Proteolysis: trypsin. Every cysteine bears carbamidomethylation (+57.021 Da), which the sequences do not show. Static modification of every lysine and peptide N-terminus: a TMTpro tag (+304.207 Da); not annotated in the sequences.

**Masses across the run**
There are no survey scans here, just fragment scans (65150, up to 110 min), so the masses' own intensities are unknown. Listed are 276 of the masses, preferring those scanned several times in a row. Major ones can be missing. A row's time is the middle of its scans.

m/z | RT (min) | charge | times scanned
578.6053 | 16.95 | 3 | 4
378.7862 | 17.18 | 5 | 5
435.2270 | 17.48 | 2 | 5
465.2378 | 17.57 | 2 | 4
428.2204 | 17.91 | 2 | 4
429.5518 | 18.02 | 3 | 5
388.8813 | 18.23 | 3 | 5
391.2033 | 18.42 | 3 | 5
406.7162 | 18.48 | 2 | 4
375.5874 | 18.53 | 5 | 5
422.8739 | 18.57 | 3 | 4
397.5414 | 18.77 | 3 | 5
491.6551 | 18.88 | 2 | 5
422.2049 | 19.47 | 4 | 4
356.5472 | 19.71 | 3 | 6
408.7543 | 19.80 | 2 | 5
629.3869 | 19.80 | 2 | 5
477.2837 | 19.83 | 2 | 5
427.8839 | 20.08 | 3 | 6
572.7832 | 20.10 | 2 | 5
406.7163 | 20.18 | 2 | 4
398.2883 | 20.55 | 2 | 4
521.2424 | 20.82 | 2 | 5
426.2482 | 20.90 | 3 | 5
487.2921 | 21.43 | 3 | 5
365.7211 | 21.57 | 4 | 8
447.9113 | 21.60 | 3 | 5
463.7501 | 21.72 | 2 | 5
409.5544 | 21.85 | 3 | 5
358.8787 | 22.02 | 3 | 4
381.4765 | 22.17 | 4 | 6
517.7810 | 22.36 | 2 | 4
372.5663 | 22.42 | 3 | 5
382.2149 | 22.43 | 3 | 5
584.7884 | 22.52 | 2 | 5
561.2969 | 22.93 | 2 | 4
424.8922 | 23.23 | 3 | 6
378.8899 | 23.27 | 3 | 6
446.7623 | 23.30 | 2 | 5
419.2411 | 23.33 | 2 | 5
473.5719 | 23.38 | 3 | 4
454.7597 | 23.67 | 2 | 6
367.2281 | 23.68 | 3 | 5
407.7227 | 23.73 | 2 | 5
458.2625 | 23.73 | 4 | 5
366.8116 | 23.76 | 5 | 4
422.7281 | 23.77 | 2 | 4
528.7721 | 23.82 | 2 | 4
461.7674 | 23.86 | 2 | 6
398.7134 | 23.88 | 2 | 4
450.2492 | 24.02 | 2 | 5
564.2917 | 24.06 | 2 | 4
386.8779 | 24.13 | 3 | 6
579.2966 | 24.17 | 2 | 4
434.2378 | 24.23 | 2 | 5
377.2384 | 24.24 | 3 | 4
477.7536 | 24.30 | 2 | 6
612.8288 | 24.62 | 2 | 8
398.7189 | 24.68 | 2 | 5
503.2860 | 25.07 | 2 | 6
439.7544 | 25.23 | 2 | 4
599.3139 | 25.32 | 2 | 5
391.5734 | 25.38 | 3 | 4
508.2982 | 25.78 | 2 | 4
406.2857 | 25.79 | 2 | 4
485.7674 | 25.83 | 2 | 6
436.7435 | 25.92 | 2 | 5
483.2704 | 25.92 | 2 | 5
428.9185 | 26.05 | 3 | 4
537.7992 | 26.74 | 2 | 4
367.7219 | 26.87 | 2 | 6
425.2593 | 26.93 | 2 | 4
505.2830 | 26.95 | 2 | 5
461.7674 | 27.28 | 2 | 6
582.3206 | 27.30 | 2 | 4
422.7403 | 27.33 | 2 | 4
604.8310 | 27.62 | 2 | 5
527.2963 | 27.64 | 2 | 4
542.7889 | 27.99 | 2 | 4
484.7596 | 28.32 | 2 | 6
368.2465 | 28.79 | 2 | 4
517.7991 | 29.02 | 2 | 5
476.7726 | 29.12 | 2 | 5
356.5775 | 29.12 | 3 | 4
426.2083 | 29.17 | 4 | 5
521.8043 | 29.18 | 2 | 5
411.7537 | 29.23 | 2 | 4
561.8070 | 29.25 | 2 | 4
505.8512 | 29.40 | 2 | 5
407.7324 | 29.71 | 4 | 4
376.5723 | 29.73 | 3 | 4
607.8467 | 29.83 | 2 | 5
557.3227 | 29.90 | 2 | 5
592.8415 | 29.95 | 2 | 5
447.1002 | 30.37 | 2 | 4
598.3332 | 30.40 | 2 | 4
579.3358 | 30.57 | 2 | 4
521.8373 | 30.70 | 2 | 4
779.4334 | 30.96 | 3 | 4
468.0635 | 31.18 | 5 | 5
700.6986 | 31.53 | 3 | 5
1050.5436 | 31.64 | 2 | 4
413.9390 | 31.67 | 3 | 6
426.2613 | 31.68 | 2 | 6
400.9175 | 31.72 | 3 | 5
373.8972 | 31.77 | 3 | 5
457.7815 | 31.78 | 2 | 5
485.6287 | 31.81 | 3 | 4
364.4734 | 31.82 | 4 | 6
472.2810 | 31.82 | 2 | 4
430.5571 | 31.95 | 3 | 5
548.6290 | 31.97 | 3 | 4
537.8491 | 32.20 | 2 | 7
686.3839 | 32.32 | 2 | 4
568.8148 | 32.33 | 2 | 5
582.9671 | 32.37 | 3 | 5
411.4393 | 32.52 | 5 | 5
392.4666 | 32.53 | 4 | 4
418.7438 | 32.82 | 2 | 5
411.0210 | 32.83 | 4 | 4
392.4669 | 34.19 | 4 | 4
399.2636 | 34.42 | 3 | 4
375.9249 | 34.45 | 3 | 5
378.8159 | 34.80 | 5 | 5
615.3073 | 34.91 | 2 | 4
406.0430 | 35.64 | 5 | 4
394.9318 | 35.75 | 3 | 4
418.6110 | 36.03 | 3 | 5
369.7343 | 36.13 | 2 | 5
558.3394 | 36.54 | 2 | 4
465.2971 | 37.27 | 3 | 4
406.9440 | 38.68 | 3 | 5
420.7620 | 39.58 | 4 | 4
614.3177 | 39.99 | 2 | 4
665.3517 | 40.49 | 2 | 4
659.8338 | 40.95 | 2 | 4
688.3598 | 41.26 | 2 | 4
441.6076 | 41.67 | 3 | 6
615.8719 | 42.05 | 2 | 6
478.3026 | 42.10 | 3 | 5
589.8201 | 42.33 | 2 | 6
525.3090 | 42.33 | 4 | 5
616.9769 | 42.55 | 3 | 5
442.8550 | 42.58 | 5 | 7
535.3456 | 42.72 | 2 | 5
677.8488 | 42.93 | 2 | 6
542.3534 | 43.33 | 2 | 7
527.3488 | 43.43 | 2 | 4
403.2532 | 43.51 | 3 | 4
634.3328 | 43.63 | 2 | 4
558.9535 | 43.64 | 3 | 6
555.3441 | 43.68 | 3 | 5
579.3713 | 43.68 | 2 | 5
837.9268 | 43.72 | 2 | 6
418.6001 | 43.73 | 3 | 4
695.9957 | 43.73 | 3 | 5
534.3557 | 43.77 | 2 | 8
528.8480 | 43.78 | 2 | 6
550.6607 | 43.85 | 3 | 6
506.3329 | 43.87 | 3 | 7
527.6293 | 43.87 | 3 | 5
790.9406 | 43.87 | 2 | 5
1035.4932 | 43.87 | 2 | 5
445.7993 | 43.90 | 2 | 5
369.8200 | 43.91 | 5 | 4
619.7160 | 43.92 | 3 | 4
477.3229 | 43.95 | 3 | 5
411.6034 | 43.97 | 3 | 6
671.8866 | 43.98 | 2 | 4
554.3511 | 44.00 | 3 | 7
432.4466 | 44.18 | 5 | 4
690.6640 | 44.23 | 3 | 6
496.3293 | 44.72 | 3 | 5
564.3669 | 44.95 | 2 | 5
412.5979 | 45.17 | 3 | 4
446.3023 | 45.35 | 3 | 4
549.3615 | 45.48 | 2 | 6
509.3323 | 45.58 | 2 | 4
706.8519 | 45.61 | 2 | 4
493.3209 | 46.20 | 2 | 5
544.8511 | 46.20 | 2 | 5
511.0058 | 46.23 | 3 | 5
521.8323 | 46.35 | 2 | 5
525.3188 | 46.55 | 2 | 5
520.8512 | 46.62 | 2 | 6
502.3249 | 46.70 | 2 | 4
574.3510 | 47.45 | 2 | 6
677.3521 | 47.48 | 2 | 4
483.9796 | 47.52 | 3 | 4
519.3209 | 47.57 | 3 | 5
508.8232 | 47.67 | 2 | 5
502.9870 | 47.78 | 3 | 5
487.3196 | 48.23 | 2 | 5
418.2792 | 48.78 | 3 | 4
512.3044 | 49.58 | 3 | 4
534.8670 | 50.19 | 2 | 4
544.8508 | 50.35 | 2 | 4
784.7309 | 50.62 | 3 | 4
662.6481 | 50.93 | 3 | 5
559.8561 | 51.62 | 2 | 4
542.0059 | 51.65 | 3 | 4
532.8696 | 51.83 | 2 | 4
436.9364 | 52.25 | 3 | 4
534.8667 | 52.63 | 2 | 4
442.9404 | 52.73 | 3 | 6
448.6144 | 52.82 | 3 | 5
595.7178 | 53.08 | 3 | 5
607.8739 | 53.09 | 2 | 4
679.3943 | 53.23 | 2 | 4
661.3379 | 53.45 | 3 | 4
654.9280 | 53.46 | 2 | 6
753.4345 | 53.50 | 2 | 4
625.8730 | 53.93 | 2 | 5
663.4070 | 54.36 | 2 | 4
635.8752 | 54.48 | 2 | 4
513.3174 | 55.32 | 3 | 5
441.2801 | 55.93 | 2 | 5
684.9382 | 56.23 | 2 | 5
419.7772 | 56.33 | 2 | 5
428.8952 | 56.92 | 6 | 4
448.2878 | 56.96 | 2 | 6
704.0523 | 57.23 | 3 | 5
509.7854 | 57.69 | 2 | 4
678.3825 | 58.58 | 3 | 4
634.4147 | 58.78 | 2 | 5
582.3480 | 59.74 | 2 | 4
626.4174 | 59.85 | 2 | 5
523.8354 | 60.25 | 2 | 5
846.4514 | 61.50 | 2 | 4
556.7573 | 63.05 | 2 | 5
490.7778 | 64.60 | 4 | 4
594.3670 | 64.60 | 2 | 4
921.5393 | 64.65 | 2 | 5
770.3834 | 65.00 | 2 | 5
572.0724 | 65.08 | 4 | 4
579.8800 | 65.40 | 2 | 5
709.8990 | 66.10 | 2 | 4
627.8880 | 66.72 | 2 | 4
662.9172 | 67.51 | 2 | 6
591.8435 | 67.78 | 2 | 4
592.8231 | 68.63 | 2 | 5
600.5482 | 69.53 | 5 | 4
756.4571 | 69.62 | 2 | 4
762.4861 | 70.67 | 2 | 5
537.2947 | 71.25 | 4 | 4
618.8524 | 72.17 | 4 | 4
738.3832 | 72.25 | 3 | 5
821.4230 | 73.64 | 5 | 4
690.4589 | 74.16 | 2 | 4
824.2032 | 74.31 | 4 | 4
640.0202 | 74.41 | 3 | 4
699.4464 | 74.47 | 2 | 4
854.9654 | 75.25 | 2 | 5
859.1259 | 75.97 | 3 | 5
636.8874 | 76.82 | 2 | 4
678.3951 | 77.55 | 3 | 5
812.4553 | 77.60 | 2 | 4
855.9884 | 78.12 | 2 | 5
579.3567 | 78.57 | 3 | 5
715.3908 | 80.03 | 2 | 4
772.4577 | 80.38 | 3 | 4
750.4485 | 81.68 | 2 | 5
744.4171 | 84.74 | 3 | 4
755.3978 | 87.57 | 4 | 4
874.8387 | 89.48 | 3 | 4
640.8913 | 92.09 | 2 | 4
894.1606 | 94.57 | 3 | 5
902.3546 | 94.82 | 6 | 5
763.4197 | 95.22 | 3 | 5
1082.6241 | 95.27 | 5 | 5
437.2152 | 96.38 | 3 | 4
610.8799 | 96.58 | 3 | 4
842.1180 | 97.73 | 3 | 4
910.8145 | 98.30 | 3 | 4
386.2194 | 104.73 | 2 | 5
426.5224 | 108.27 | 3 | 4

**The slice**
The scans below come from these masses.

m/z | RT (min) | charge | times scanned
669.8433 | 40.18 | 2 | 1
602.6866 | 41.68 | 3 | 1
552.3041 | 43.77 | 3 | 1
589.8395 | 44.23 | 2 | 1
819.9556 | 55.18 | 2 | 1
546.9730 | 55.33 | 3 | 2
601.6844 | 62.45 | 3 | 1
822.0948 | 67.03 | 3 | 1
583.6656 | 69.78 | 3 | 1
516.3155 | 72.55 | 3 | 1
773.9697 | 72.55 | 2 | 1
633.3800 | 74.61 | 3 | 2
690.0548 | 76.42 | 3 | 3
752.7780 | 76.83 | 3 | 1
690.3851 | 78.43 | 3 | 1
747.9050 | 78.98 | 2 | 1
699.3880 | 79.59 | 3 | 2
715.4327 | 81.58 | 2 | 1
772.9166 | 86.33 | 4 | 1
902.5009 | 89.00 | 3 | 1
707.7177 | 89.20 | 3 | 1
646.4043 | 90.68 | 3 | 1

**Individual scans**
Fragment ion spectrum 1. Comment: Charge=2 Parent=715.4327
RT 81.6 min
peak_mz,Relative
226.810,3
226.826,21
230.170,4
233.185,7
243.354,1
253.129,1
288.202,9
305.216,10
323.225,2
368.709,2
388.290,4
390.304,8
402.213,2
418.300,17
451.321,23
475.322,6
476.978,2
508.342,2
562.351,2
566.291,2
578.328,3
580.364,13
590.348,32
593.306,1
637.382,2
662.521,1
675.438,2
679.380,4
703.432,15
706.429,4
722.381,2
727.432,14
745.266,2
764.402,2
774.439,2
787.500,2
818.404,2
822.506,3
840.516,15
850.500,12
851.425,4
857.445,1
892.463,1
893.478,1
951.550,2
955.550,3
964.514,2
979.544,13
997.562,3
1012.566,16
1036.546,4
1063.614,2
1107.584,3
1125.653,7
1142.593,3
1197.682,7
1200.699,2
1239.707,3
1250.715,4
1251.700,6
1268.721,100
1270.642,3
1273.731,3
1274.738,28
Match: LGDLFEK
Estimated confidence: very high, 99%
Ion assignments: {"305.216": "whole tag", "390.304": "a1", "418.300": "b1", "451.321": "y1", "475.322": "b2", "562.351": "a3", "580.364": "y2", "590.348": "b3", "675.438": "a4", "703.432": "b4", "706.429": "prec-H2O^2", "727.432": "y3", "822.506": "y4-H2O", "840.516": "y4", "850.500": "b5", "951.550": "a6", "955.550": "y5", "979.544": "b6", "1012.566": "y6"}
Probably mixed in: LGIQAFEPVLHEGK/3 at m/z 716.09, with y2 508.342, y3 637.382, y4 774.439, b5 787.500, b7 1063.614

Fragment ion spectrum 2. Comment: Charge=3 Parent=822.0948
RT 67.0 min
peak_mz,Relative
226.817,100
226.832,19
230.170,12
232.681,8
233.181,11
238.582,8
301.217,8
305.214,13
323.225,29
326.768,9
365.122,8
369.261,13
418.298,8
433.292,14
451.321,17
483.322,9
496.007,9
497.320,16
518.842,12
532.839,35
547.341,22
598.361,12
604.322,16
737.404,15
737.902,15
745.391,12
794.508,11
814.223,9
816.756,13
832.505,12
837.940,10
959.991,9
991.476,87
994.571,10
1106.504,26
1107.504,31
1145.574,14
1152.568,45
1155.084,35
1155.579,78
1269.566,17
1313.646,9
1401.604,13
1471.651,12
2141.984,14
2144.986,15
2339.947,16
Match: KQQAMYN[Deamidated]SNWGQLMR
Estimated confidence: very high, 99%
Ion assignments: {"305.214": "whole tag", "369.261": "b1^2", "433.292": "b2^2", "497.320": "b3^2", "532.839": "b4^2", "598.361": "b5^2", "604.322": "y5", "737.404": "b7^2", "737.902": "b7^2 13C", "837.940": "b9^2", "991.476": "y8", "1106.504": "y9", "1107.504": "y9 13C", "1145.574": "b14^2", "1269.566": "y10", "1471.651": "y12"}

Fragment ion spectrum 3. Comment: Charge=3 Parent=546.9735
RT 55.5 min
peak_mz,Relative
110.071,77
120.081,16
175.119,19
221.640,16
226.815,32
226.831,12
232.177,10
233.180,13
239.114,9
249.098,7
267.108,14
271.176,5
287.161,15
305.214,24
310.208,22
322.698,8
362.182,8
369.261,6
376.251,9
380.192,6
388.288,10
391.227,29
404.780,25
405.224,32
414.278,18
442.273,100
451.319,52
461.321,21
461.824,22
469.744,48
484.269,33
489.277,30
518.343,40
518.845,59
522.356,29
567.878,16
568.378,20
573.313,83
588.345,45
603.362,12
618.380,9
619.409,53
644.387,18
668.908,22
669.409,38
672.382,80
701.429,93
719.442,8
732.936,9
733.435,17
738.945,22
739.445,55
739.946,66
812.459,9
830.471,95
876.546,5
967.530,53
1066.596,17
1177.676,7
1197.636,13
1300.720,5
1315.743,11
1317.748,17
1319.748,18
Match: HMVHELVSNLR
Estimated confidence: very high, 99%
Ion assignments: {"110.071": "imm. H", "175.119": "y1", "221.640": "b1^2", "239.114": "internal HE-CO", "249.098": "internal HE-H2O", "267.108": "internal HE", "271.176": "y2-NH3", "287.161": "b2^2", "305.214": "whole tag", "362.182": "internal HEL-H2O", "380.192": "internal HEL", "405.224": "b4^2", "414.278": "a1", "442.273": "b1", "469.744": "b5^2", "484.269": "y8^2", "489.277": "y4", "573.313": "b2", "588.345": "y5", "644.387": "a3", "672.382": "b3", "701.429": "y6", "812.459": "y7-H2O", "830.471": "y7", "967.530": "y8", "1066.596": "y9", "1197.636": "y10"}

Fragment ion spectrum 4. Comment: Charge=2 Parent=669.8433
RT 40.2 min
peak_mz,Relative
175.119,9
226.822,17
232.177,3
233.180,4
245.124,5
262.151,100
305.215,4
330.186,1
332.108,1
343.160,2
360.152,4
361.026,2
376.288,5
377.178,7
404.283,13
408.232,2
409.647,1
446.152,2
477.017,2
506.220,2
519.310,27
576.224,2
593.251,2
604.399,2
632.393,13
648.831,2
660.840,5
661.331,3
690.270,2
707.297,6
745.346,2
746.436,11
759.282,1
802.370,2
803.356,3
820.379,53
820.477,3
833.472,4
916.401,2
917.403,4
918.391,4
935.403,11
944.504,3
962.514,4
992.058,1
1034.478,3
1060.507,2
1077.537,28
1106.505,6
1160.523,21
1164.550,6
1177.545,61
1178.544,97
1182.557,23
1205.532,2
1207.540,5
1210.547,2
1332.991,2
Match: VDINSEDSR
Estimated confidence: very high, 99%
Ion assignments: {"175.119": "y1", "245.124": "y2-NH3", "262.151": "y2", "305.215": "whole tag", "332.108": "internal SED", "343.160": "internal DIN", "360.152": "y3-NH3", "376.288": "a1", "377.178": "y3", "404.283": "b1", "446.152": "internal NSED", "506.220": "y4", "519.310": "b2", "576.224": "y5-NH3", "593.251": "y5", "604.399": "a3", "632.393": "b3", "660.840": "prec-H2O^2", "661.331": "prec-NH3^2", "690.270": "y6-NH3", "707.297": "y6", "746.436": "b4", "802.370": "y7-H2O", "803.356": "y7-NH3", "820.379": "y7", "833.472": "b5", "917.403": "y8-H2O", "935.403": "y8", "944.504": "b6-H2O", "962.514": "b6", "1060.507": "b7-NH3", "1077.537": "b7"}

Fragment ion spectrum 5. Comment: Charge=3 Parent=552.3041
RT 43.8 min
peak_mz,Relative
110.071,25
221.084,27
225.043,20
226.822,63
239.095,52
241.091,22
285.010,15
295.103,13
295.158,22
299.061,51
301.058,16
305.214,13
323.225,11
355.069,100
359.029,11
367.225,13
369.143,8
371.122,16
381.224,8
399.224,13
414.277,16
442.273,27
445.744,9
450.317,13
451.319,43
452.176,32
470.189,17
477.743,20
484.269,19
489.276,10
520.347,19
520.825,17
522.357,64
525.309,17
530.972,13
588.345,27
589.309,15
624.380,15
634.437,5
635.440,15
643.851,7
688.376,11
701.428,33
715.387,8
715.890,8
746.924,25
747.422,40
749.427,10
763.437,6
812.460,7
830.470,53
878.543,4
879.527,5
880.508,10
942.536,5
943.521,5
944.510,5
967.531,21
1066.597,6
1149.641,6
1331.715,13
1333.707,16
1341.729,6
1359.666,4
Compared with scan 3, this peptide measures about 15.99 Da heavier. The peaks in common include scan 3's b1, y4, y5, y6, y7, y8, y8^2 and y9. Shifted by that mass, divided by the ion's charge: that scan's b2 to 589.309, b2^2 to 295.158, b3 to 688.376, b5^2 to 477.743.
Match: HM[Oxidation]VHELVSNLR
Estimated confidence: very high, 99%
Ion assignments: {"110.071": "imm. H", "295.158": "b2^2", "305.214": "whole tag", "414.277": "a1", "442.273": "b1", "477.743": "b5^2", "484.269": "y8^2", "489.276": "y4", "525.309": "b2-CH4SO", "530.972": "prec-CH4SO^3", "588.345": "y5", "589.309": "b2", "624.380": "b3-CH4SO", "688.376": "b3", "701.428": "y6", "812.460": "y7-H2O", "830.470": "y7", "967.531": "y8", "1066.597": "y9", "1149.641": "y10-CH4SO"}

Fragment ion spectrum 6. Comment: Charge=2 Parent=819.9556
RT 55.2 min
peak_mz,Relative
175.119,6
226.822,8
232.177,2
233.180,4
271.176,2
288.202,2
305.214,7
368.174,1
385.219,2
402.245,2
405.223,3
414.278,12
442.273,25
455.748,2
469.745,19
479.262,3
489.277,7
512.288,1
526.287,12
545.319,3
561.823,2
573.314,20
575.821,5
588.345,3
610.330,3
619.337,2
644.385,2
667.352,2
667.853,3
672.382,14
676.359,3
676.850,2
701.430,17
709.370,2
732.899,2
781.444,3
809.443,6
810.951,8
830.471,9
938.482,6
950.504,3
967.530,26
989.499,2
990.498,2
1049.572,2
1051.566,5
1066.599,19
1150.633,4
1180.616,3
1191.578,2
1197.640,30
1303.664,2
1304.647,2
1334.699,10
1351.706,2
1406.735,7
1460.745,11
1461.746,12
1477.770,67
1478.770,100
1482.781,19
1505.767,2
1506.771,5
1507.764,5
Same neutral mass as scan 3, at another charge and at about the same time. Shared peaks include that scan's y1, y4, y5, y6, y7, y8, y9 and y10.
Match: HMVHELVSNLR
Estimated confidence: very high, 99%
Ion assignments: {"175.119": "y1", "271.176": "y2-NH3", "288.202": "y2", "305.214": "whole tag", "368.174": "internal MVH", "385.219": "y3-NH3", "402.245": "y3", "414.278": "a1", "442.273": "b1", "469.745": "b5^2", "479.262": "internal VHEL", "489.277": "y4", "526.287": "b6^2", "545.319": "a2", "573.314": "b2", "575.821": "b7^2", "588.345": "y5", "610.330": "b8-H2O^2", "619.337": "b8^2", "644.385": "a3", "667.352": "b9-H2O^2", "672.382": "b3", "676.359": "b9^2", "701.430": "y6", "732.899": "b10^2", "781.444": "a4", "809.443": "b4", "810.951": "prec-H2O^2", "830.471": "y7", "938.482": "b5", "950.504": "y8-NH3", "967.530": "y8", "1049.572": "y9-NH3", "1051.566": "b6", "1066.599": "y9", "1150.633": "b7", "1180.616": "y10-NH3", "1197.640": "y10", "1351.706": "b9"}

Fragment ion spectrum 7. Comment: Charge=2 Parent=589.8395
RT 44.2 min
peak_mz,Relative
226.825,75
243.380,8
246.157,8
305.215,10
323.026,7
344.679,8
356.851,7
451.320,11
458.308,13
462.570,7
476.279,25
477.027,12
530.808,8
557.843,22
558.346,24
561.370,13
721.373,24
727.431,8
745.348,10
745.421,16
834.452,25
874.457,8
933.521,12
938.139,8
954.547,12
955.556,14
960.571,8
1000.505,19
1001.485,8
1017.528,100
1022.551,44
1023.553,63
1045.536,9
Match: EASELVAR
Estimated confidence: low, 60%
Ion assignments: {"246.157": "y2", "305.215": "whole tag", "458.308": "y4", "721.373": "b4", "745.421": "y7", "834.452": "b5", "933.521": "b6"}

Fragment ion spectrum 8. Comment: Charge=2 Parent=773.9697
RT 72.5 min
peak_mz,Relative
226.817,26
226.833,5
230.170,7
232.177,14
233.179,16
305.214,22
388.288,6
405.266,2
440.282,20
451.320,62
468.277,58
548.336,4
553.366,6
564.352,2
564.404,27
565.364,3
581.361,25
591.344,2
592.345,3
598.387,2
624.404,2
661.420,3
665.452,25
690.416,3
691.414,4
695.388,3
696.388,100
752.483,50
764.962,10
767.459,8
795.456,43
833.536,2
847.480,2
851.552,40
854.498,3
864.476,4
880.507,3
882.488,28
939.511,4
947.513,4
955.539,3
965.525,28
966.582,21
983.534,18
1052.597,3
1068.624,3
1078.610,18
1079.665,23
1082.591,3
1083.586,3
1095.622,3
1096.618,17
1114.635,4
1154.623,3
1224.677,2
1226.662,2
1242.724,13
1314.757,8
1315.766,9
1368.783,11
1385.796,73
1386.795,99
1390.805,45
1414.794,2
Match: YLDVSTLK
Estimated confidence: very high, 99%
Ion assignments: {"305.214": "whole tag", "440.282": "a1", "451.320": "y1", "468.277": "b1", "553.366": "a2", "564.404": "y2", "581.361": "b2", "665.452": "y3", "696.388": "b3", "752.483": "y4", "764.962": "prec-H2O^2", "767.459": "a4", "795.456": "b4", "833.536": "y5-H2O", "851.552": "y5", "854.498": "a5", "864.476": "b5-H2O", "882.488": "b5", "955.539": "a6", "965.525": "b6-H2O", "966.582": "y6", "983.534": "b6", "1068.624": "a7", "1078.610": "b7-H2O", "1079.665": "y7", "1096.618": "b7"}

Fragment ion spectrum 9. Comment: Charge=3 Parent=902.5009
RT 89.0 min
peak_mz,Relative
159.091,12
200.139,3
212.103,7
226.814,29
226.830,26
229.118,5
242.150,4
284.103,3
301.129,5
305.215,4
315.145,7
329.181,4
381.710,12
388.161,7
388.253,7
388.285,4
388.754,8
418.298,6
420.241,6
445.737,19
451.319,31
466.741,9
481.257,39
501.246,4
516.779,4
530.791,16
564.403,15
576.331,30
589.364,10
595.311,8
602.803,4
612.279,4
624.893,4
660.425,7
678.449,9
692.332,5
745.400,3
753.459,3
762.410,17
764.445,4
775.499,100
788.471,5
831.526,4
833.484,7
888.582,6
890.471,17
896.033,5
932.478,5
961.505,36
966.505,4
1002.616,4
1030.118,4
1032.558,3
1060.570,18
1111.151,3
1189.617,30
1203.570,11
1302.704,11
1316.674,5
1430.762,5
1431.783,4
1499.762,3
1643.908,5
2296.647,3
Match: DGVWQAVEIQSWNIPNIK
Estimated confidence: very high, 99%
Ion assignments: {"159.091": "imm. W", "212.103": "internal PN", "229.118": "internal VE", "242.150": "internal IQ", "301.129": "internal WN", "305.215": "whole tag", "315.145": "internal WQ", "329.181": "internal IQS", "388.161": "internal SWN", "388.253": "y4^2", "420.241": "b1", "451.319": "y1", "501.246": "internal SWNI", "564.403": "y2", "576.331": "b3", "678.449": "y3", "762.410": "b4", "775.499": "y4", "888.582": "y5", "890.471": "b5", "961.505": "b6", "1002.616": "y6", "1060.570": "b7", "1189.617": "b8", "1302.704": "b9", "1430.762": "b10"}

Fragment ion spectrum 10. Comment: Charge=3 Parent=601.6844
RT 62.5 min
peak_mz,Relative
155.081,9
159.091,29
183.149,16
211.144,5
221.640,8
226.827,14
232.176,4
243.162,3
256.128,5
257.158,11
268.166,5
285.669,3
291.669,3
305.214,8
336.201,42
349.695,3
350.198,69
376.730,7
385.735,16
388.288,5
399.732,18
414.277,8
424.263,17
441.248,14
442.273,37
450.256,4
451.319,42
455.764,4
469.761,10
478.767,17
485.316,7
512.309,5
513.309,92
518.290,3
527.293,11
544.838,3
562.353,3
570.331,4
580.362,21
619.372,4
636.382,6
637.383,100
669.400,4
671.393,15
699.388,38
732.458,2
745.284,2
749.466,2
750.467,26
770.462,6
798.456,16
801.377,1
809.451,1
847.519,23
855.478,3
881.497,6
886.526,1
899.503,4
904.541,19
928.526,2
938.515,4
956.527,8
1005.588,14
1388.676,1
Match: HAWVTGPLGEK
Estimated confidence: very high, 99%
Ion assignments: {"155.081": "internal GP", "159.091": "imm. W", "183.149": "internal PL-CO", "211.144": "internal PL", "221.640": "b1^2", "256.128": "internal TGP", "257.158": "b2^2", "268.166": "internal GPL", "305.214": "whole tag", "350.198": "b3^2", "399.732": "b4^2", "414.277": "a1", "424.263": "y5^2", "441.248": "b5-H2O^2", "442.273": "b1", "450.256": "b5^2", "451.319": "y1", "469.761": "b6-H2O^2", "478.767": "b6^2", "485.316": "a2", "513.309": "b2", "518.290": "b7-H2O^2", "527.293": "b7^2", "562.353": "y2-H2O", "580.362": "y2", "619.372": "y3-H2O", "637.383": "y3", "671.393": "a3", "699.388": "b3", "732.458": "y4-H2O", "750.467": "y4", "770.462": "a4", "798.456": "b4", "847.519": "y5", "881.497": "b5-H2O", "886.526": "y6-H2O", "899.503": "b5", "904.541": "y6", "928.526": "a6", "938.515": "b6-H2O", "956.527": "b6", "1005.588": "y7"}

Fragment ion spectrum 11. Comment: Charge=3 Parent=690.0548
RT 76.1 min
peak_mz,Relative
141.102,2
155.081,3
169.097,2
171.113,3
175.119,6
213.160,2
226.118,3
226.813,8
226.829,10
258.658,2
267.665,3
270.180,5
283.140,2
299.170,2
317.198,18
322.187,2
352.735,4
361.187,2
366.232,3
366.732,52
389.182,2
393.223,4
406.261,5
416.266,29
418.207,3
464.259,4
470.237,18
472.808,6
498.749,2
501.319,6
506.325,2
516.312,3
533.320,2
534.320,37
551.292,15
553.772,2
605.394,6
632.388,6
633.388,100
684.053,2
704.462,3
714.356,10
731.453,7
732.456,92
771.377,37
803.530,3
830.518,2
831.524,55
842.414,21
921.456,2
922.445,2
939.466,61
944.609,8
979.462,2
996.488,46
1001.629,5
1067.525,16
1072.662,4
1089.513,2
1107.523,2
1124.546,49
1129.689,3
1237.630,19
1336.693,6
Match: TQVVVLGAGPAGYSAAFR
Estimated confidence: very high, 99%
Ion assignments: {"141.102": "internal PA-CO", "155.081": "internal GP", "169.097": "internal PA", "171.113": "internal LG", "175.119": "y1", "213.160": "internal VL", "226.118": "internal AGP", "270.180": "internal VLG", "283.140": "internal GAGP", "299.170": "internal LGAG", "322.187": "y2", "389.182": "internal PAGY", "393.223": "y3", "406.261": "b1", "464.259": "y4", "470.237": "y9^2", "498.749": "y10^2", "506.325": "a2", "516.312": "b2-H2O", "534.320": "b2", "551.292": "y5", "553.772": "y12-H2O^2", "605.394": "a3", "633.388": "b3", "684.053": "prec-H2O^3", "704.462": "a4", "714.356": "y6", "732.456": "b4", "771.377": "y7", "803.530": "a5", "831.524": "b5", "842.414": "y8", "921.456": "y9-H2O", "922.445": "y9-NH3", "939.466": "y9", "944.609": "b6", "979.462": "y10-NH3", "996.488": "y10", "1001.629": "b7", "1067.525": "y11", "1072.662": "b8", "1107.523": "y12-NH3", "1124.546": "y12", "1129.689": "b9", "1237.630": "y13", "1336.693": "y14"}

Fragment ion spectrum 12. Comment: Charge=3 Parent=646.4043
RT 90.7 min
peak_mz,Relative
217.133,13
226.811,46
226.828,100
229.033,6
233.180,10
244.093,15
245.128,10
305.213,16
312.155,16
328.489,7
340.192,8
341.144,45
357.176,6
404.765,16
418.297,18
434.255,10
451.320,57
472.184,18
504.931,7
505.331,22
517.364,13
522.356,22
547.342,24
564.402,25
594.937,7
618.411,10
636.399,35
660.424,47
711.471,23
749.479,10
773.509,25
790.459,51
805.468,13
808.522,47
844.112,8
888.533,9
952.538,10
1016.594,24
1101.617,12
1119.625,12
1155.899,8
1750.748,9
Match: ELLLN[Deamidated]QIPFLK
Estimated confidence: high, 90%
Ion assignments: {"305.213": "whole tag", "357.176": "internal LN[Deamidated]Q", "404.765": "y4^2", "434.255": "b1", "451.320": "y1", "547.342": "b2", "564.402": "y2", "660.424": "b3", "711.471": "y3", "773.509": "b4", "808.522": "y4", "888.533": "b5", "1016.594": "b6"}

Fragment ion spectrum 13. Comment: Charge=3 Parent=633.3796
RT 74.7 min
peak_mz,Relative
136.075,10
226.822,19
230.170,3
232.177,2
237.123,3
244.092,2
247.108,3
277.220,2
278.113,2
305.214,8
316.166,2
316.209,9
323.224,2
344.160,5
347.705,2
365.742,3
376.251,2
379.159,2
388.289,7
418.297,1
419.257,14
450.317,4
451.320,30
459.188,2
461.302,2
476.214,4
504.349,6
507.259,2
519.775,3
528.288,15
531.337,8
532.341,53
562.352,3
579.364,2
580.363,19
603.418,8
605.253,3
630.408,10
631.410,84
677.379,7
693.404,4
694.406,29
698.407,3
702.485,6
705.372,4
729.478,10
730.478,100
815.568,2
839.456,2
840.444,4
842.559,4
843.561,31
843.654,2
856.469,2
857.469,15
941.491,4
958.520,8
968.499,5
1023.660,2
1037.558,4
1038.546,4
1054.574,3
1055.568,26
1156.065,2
Match: NLVVIPTYNEK
Estimated confidence: very high, 99%
Ion assignments: {"136.075": "imm. Y", "244.092": "internal NE", "278.113": "internal YN", "305.214": "whole tag", "347.705": "y3^2", "379.159": "internal TYN", "419.257": "b1", "451.320": "y1", "476.214": "internal PTYN", "504.349": "a2", "519.775": "y6-NH3^2", "528.288": "y6^2", "532.341": "b2", "562.352": "y2-H2O", "580.363": "y2", "603.418": "a3", "605.253": "internal PTYNE", "631.410": "b3", "677.379": "y3-NH3", "694.406": "y3", "702.485": "a4", "730.478": "b4", "815.568": "a5", "839.456": "y4-H2O", "840.444": "y4-NH3", "843.561": "b5", "857.469": "y4", "941.491": "y5-NH3", "958.520": "y5", "1023.660": "b7-H2O", "1037.558": "y6-H2O", "1038.546": "y6-NH3", "1055.568": "y6"}

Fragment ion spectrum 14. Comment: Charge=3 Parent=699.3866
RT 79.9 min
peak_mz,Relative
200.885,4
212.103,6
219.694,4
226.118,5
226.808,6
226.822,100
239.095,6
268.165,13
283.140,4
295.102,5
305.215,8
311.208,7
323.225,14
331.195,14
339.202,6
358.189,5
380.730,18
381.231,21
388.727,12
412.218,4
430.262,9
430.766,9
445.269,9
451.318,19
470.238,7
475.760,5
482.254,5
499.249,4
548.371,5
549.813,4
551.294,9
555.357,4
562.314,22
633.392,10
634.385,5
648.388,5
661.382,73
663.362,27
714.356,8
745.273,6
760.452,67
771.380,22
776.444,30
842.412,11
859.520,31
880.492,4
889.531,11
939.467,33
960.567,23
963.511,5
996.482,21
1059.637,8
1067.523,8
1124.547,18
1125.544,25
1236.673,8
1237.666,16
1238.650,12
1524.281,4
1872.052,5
Compared with scan 11, the neutral mass is about 28.00 Da heavier. Shared peaks include scan 11's y6, y7, y8, y9, y9^2, y10, y11 and y12. Moved by the same mass: that scan's b2 to 562.314, b3 to 661.382, b4 to 760.452, b5 to 859.520.
Match: T[Formyl]QVVVLGAGPAGYSAAFR
Estimated confidence: high, 90%
Ion assignments: {"226.118": "internal AGP", "283.140": "internal GAGP", "305.215": "whole tag", "470.238": "y9^2", "551.294": "y5", "562.314": "b2", "633.392": "a3", "661.382": "b3", "714.356": "y6", "760.452": "b4", "771.380": "y7", "842.412": "y8", "859.520": "b5", "939.467": "y9", "996.482": "y10", "1067.523": "y11", "1124.547": "y12"}

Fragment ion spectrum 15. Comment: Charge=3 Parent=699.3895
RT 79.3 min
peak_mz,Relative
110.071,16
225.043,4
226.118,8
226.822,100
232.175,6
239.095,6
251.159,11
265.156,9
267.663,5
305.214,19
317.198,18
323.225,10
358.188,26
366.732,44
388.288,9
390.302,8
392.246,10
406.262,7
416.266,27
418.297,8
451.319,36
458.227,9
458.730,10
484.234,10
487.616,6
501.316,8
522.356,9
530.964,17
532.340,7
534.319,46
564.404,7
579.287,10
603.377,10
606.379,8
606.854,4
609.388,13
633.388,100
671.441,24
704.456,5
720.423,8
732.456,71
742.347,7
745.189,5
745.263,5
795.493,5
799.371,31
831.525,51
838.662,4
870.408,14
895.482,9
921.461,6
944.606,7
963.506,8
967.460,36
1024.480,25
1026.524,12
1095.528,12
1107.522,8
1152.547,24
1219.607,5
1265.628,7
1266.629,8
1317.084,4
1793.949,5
Relative to scan 11, the neutral mass is about 28.00 Da heavier. Recurring here: scan 11's b1, b2, b3, b4, b5 and b6. Shifted by that mass: scan 11's y5 to 579.287, y6 to 742.347, y7 to 799.371, y8 to 870.408, y9 to 967.460.
Match: TQVVVLGAGPAGYS[Formyl]AAFR
Estimated confidence: high, 85%
Ion assignments: {"226.118": "internal AGP", "305.214": "whole tag", "406.262": "b1", "484.234": "y9^2", "534.319": "b2", "579.287": "y5", "633.388": "b3", "704.456": "a4", "732.456": "b4", "742.347": "y6", "799.371": "y7", "831.525": "b5", "870.408": "y8", "944.606": "b6", "967.460": "y9", "1024.480": "y10", "1095.528": "y11", "1152.547": "y12", "1265.628": "y13", "1266.629": "y13 13C"}

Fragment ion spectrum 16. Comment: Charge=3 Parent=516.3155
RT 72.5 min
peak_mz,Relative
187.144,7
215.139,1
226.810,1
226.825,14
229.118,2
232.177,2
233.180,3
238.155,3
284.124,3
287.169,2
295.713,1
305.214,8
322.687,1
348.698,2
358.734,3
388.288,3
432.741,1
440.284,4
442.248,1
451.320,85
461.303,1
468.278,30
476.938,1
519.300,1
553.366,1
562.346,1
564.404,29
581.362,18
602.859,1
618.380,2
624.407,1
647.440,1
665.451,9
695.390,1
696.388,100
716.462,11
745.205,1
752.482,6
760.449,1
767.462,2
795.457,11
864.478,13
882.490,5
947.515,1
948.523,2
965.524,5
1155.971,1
The same neutral mass as scan 8, in a different charge state and at about the same time. Recurring here: scan 8's b2, b3, b4, b5, y1, y2, y3 and y4.
Match: YLDVSTLK
Estimated confidence: very high, 99%
Ion assignments: {"187.144": "internal TL-CO", "215.139": "internal TL", "229.118": "internal LD", "305.214": "whole tag", "440.284": "a1", "451.320": "y1", "468.278": "b1", "553.366": "a2", "564.404": "y2", "581.362": "b2", "647.440": "y3-H2O", "665.451": "y3", "696.388": "b3", "752.482": "y4", "767.462": "a4", "795.457": "b4", "864.478": "b5-H2O", "882.490": "b5", "965.524": "b6-H2O"}

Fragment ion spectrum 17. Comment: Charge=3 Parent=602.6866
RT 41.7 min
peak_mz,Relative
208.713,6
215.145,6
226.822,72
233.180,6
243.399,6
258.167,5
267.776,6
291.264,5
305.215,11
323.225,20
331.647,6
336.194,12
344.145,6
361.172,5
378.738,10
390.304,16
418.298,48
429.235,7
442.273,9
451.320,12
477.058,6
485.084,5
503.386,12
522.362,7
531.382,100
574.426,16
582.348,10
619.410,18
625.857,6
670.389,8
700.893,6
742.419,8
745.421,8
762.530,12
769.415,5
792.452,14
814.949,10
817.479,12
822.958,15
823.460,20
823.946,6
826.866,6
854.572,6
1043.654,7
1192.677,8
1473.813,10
Match: unassigned

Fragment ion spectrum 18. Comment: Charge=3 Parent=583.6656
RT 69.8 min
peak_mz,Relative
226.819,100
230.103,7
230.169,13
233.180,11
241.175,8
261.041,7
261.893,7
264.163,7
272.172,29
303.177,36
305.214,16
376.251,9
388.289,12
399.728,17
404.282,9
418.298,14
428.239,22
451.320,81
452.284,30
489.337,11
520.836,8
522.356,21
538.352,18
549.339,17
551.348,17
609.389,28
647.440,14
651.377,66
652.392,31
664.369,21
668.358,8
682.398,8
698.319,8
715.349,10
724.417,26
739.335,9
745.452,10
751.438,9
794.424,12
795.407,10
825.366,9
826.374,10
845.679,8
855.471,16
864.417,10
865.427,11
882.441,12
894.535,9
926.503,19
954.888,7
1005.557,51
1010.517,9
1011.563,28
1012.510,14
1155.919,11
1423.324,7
Match: FAQFGAVDSAK
Estimated confidence: very high, 99%
Ion assignments: {"305.214": "whole tag", "451.320": "y1", "452.284": "b1", "522.356": "y2", "609.389": "y3", "651.377": "b3", "724.417": "y4", "855.471": "b5", "926.503": "b6"}

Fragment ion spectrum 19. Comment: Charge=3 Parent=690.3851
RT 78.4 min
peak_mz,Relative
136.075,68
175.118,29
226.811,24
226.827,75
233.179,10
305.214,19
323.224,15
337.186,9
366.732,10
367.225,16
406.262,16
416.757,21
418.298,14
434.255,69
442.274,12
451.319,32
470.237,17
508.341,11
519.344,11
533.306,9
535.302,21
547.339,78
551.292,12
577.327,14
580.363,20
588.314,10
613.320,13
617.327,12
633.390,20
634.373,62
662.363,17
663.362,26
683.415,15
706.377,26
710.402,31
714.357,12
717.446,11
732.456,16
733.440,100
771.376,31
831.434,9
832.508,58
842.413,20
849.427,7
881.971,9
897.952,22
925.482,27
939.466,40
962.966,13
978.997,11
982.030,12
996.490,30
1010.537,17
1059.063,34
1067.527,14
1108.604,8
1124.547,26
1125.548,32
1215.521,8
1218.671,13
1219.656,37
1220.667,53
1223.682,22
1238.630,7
Against scan 11, this peptide measures about 0.99 Da heavier. Recurring here: scan 11's y6, y7, y8, y9, y9^2, y10, y11 and y12. Moved by the same mass: that scan's b2 to 535.302, b3 to 634.373, b4 to 733.440, b5 to 832.508.
Match: TQ[Deamidated]VVVLGAGPAGYSAAFR
Estimated confidence: very high, 99%
Ion assignments: {"136.075": "imm. Y", "175.118": "y1", "305.214": "whole tag", "406.262": "b1", "470.237": "y9^2", "535.302": "b2", "551.292": "y5", "634.373": "b3", "714.357": "y6", "733.440": "b4", "771.376": "y7", "832.508": "b5", "842.413": "y8", "939.466": "y9", "996.490": "y10", "1067.527": "y11", "1124.547": "y12", "1125.548": "y12 13C"}

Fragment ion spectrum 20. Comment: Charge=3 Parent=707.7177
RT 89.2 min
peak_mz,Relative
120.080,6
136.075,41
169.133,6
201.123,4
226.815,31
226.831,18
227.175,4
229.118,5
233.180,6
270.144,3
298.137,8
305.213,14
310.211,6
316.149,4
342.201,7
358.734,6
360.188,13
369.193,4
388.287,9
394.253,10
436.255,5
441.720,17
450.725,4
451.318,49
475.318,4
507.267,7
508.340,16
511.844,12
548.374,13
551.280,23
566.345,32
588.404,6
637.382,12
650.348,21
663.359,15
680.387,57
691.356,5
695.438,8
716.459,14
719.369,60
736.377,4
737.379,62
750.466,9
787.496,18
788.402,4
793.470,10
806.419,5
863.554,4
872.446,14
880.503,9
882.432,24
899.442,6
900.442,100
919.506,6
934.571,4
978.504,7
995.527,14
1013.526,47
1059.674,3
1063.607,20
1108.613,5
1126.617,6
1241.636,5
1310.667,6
Match: MDVSYLLDSLNDK
Estimated confidence: very high, 99%
Ion assignments: {"136.075": "imm. Y", "201.123": "internal SL", "227.175": "internal LL", "229.118": "internal LD", "298.137": "internal LDS-H2O", "305.213": "whole tag", "316.149": "internal LDS", "342.201": "internal LLD", "436.255": "b1", "451.318": "y1", "551.280": "b2", "566.345": "y2", "650.348": "b3", "663.359": "y3-NH3", "680.387": "y3", "719.369": "b4-H2O", "737.379": "b4", "793.470": "y4", "872.446": "a5", "880.503": "y5", "882.432": "b5-H2O", "900.442": "b5", "978.504": "y6-NH3", "995.527": "y6", "1013.526": "b6", "1108.613": "y7", "1126.617": "b7", "1241.636": "b8", "1310.667": "b9-H2O"}
Probably mixed in: LGIQAFEPVLIEGK/3 at m/z 708.10, with b2 475.318, y2 508.340, b3 588.404, y3 637.382, b4 716.459, y4 750.466, b5 787.496, y5 863.554, y7 1059.674, b7 1063.607

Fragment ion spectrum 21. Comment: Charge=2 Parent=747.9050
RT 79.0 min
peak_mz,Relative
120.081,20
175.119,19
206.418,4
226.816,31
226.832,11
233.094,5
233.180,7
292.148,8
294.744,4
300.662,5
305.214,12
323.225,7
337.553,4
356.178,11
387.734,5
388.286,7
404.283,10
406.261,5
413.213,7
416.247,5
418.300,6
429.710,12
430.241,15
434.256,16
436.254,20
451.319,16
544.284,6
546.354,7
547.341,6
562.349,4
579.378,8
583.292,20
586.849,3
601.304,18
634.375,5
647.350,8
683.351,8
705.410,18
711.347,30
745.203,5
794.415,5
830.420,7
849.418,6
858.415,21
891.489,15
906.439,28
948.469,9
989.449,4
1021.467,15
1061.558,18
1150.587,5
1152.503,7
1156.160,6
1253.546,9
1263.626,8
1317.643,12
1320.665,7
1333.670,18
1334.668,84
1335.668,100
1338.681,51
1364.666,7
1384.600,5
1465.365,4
Match: ELSAWMAGAVR
Estimated confidence: high, 90%
Ion assignments: {"175.119": "y1", "305.214": "whole tag", "406.261": "a1", "434.256": "b1", "547.341": "b2", "634.375": "b3", "705.410": "b4", "891.489": "b5", "948.469": "y9", "1061.558": "y10", "1150.587": "b8"}
Probably mixed in: MM[Oxidation]QFMTMDGTFGNPASR/3 at m/z 748.01, with y4 430.241, y5 544.284, b2 583.292, y6 601.304, b3 711.347, y8 849.418, b4 858.415, y9 906.439, y10 1021.467, y11 1152.503, y13 1384.600

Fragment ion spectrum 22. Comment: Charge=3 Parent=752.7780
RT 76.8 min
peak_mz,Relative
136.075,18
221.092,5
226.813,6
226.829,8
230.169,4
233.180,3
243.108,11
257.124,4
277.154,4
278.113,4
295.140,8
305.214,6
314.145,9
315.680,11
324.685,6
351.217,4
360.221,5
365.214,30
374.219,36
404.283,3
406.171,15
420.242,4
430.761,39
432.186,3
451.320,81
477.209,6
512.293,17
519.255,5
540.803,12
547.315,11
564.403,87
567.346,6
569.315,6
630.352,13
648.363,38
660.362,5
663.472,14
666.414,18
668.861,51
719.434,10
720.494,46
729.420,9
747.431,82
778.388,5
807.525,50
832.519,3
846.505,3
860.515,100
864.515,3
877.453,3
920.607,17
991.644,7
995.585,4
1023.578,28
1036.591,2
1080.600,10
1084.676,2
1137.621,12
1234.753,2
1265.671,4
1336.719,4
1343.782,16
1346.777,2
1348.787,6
Match: GGQTVLYGGQALSGVIK
Estimated confidence: very high, 99%
Ion assignments: {"136.075": "imm. Y", "221.092": "internal YG", "243.108": "internal GGQ", "257.124": "internal GQA", "277.154": "internal LY", "278.113": "internal YGG", "305.214": "whole tag", "314.145": "internal GGQA", "406.171": "internal YGGQ", "451.320": "y1", "547.315": "b3", "564.403": "y2", "630.352": "b4-H2O", "648.363": "b4", "663.472": "y3", "719.434": "a5", "720.494": "y4", "729.420": "b5-H2O", "747.431": "b5", "807.525": "y5", "832.519": "a6", "846.505": "y14-H2O^2", "860.515": "b6", "920.607": "y6", "991.644": "y7", "995.585": "a7", "1023.578": "b7", "1080.600": "b8", "1137.621": "b9", "1265.671": "b10", "1336.719": "b11"}

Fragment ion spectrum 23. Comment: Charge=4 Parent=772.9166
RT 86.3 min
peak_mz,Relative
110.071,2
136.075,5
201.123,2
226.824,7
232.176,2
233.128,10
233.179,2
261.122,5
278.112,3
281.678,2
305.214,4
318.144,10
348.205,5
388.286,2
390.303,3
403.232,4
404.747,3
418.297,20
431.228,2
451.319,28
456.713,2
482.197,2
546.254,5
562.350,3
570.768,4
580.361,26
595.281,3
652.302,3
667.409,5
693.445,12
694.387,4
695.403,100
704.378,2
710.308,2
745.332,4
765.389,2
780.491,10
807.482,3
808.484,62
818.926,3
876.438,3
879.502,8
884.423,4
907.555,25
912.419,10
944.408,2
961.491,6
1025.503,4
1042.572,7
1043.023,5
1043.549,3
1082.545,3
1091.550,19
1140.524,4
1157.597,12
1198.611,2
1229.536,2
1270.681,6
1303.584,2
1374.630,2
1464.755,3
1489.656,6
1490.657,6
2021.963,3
Match: LYNIVPYGIDATGHIDYADLEK
Estimated confidence: high, 85%
Lower-ranked matches: LYNIVPYGIDATGHIDYDALEK, very low, 10%
Ion assignments (best match): {"110.071": "imm. H", "136.075": "imm. Y", "233.128": "internal PY-CO", "261.122": "internal PY", "278.112": "internal YN", "281.678": "y2-H2O^2", "305.214": "whole tag", "318.144": "internal PYG", "390.303": "a1", "418.297": "b1", "431.228": "internal PYGI", "451.319": "y1", "546.254": "internal PYGID", "562.350": "y2-H2O", "580.361": "y2", "667.409": "a3", "693.445": "y3", "695.403": "b3", "704.378": "y9^2", "780.491": "a4", "808.484": "b4", "818.926": "y12^2", "876.438": "y13^2", "879.502": "y5", "907.555": "b5", "961.491": "y15^2", "1042.572": "y6", "1043.023": "y16^2", "1082.545": "y17-H2O^2", "1091.550": "y17^2", "1157.597": "y7", "1198.611": "b19^2", "1270.681": "y8", "1464.755": "y10"}

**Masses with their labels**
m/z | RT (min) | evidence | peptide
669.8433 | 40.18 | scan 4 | VDINSEDSR
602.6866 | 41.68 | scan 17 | unlabelled
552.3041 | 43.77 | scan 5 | HM[Oxidation]VHELVSNLR
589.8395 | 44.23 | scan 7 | EASELVAR (uncertain)
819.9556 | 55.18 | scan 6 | HMVHELVSNLR
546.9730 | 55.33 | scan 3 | HMVHELVSNLR
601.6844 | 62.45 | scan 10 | HAWVTGPLGEK
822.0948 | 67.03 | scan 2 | KQQAMYN[Deamidated]SNWGQLMR
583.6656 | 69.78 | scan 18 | FAQFGAVDSAK
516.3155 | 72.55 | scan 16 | YLDVSTLK
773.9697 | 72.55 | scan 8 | YLDVSTLK
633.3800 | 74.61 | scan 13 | NLVVIPTYNEK
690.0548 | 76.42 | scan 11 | TQVVVLGAGPAGYSAAFR
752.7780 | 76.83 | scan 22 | GGQTVLYGGQALSGVIK
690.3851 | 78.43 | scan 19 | TQ[Deamidated]VVVLGAGPAGYSAAFR
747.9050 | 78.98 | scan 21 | ELSAWMAGAVR
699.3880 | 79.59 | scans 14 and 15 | T[Formyl]QVVVLGAGPAGYSAAFR
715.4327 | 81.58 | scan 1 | LGDLFEK
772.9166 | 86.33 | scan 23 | LYNIVPYGIDATGHIDYADLEK
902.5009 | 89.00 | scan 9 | DGVWQAVEIQSWNIPNIK
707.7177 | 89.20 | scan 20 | MDVSYLLDSLNDK
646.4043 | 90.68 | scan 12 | ELLLN[Deamidated]QIPFLK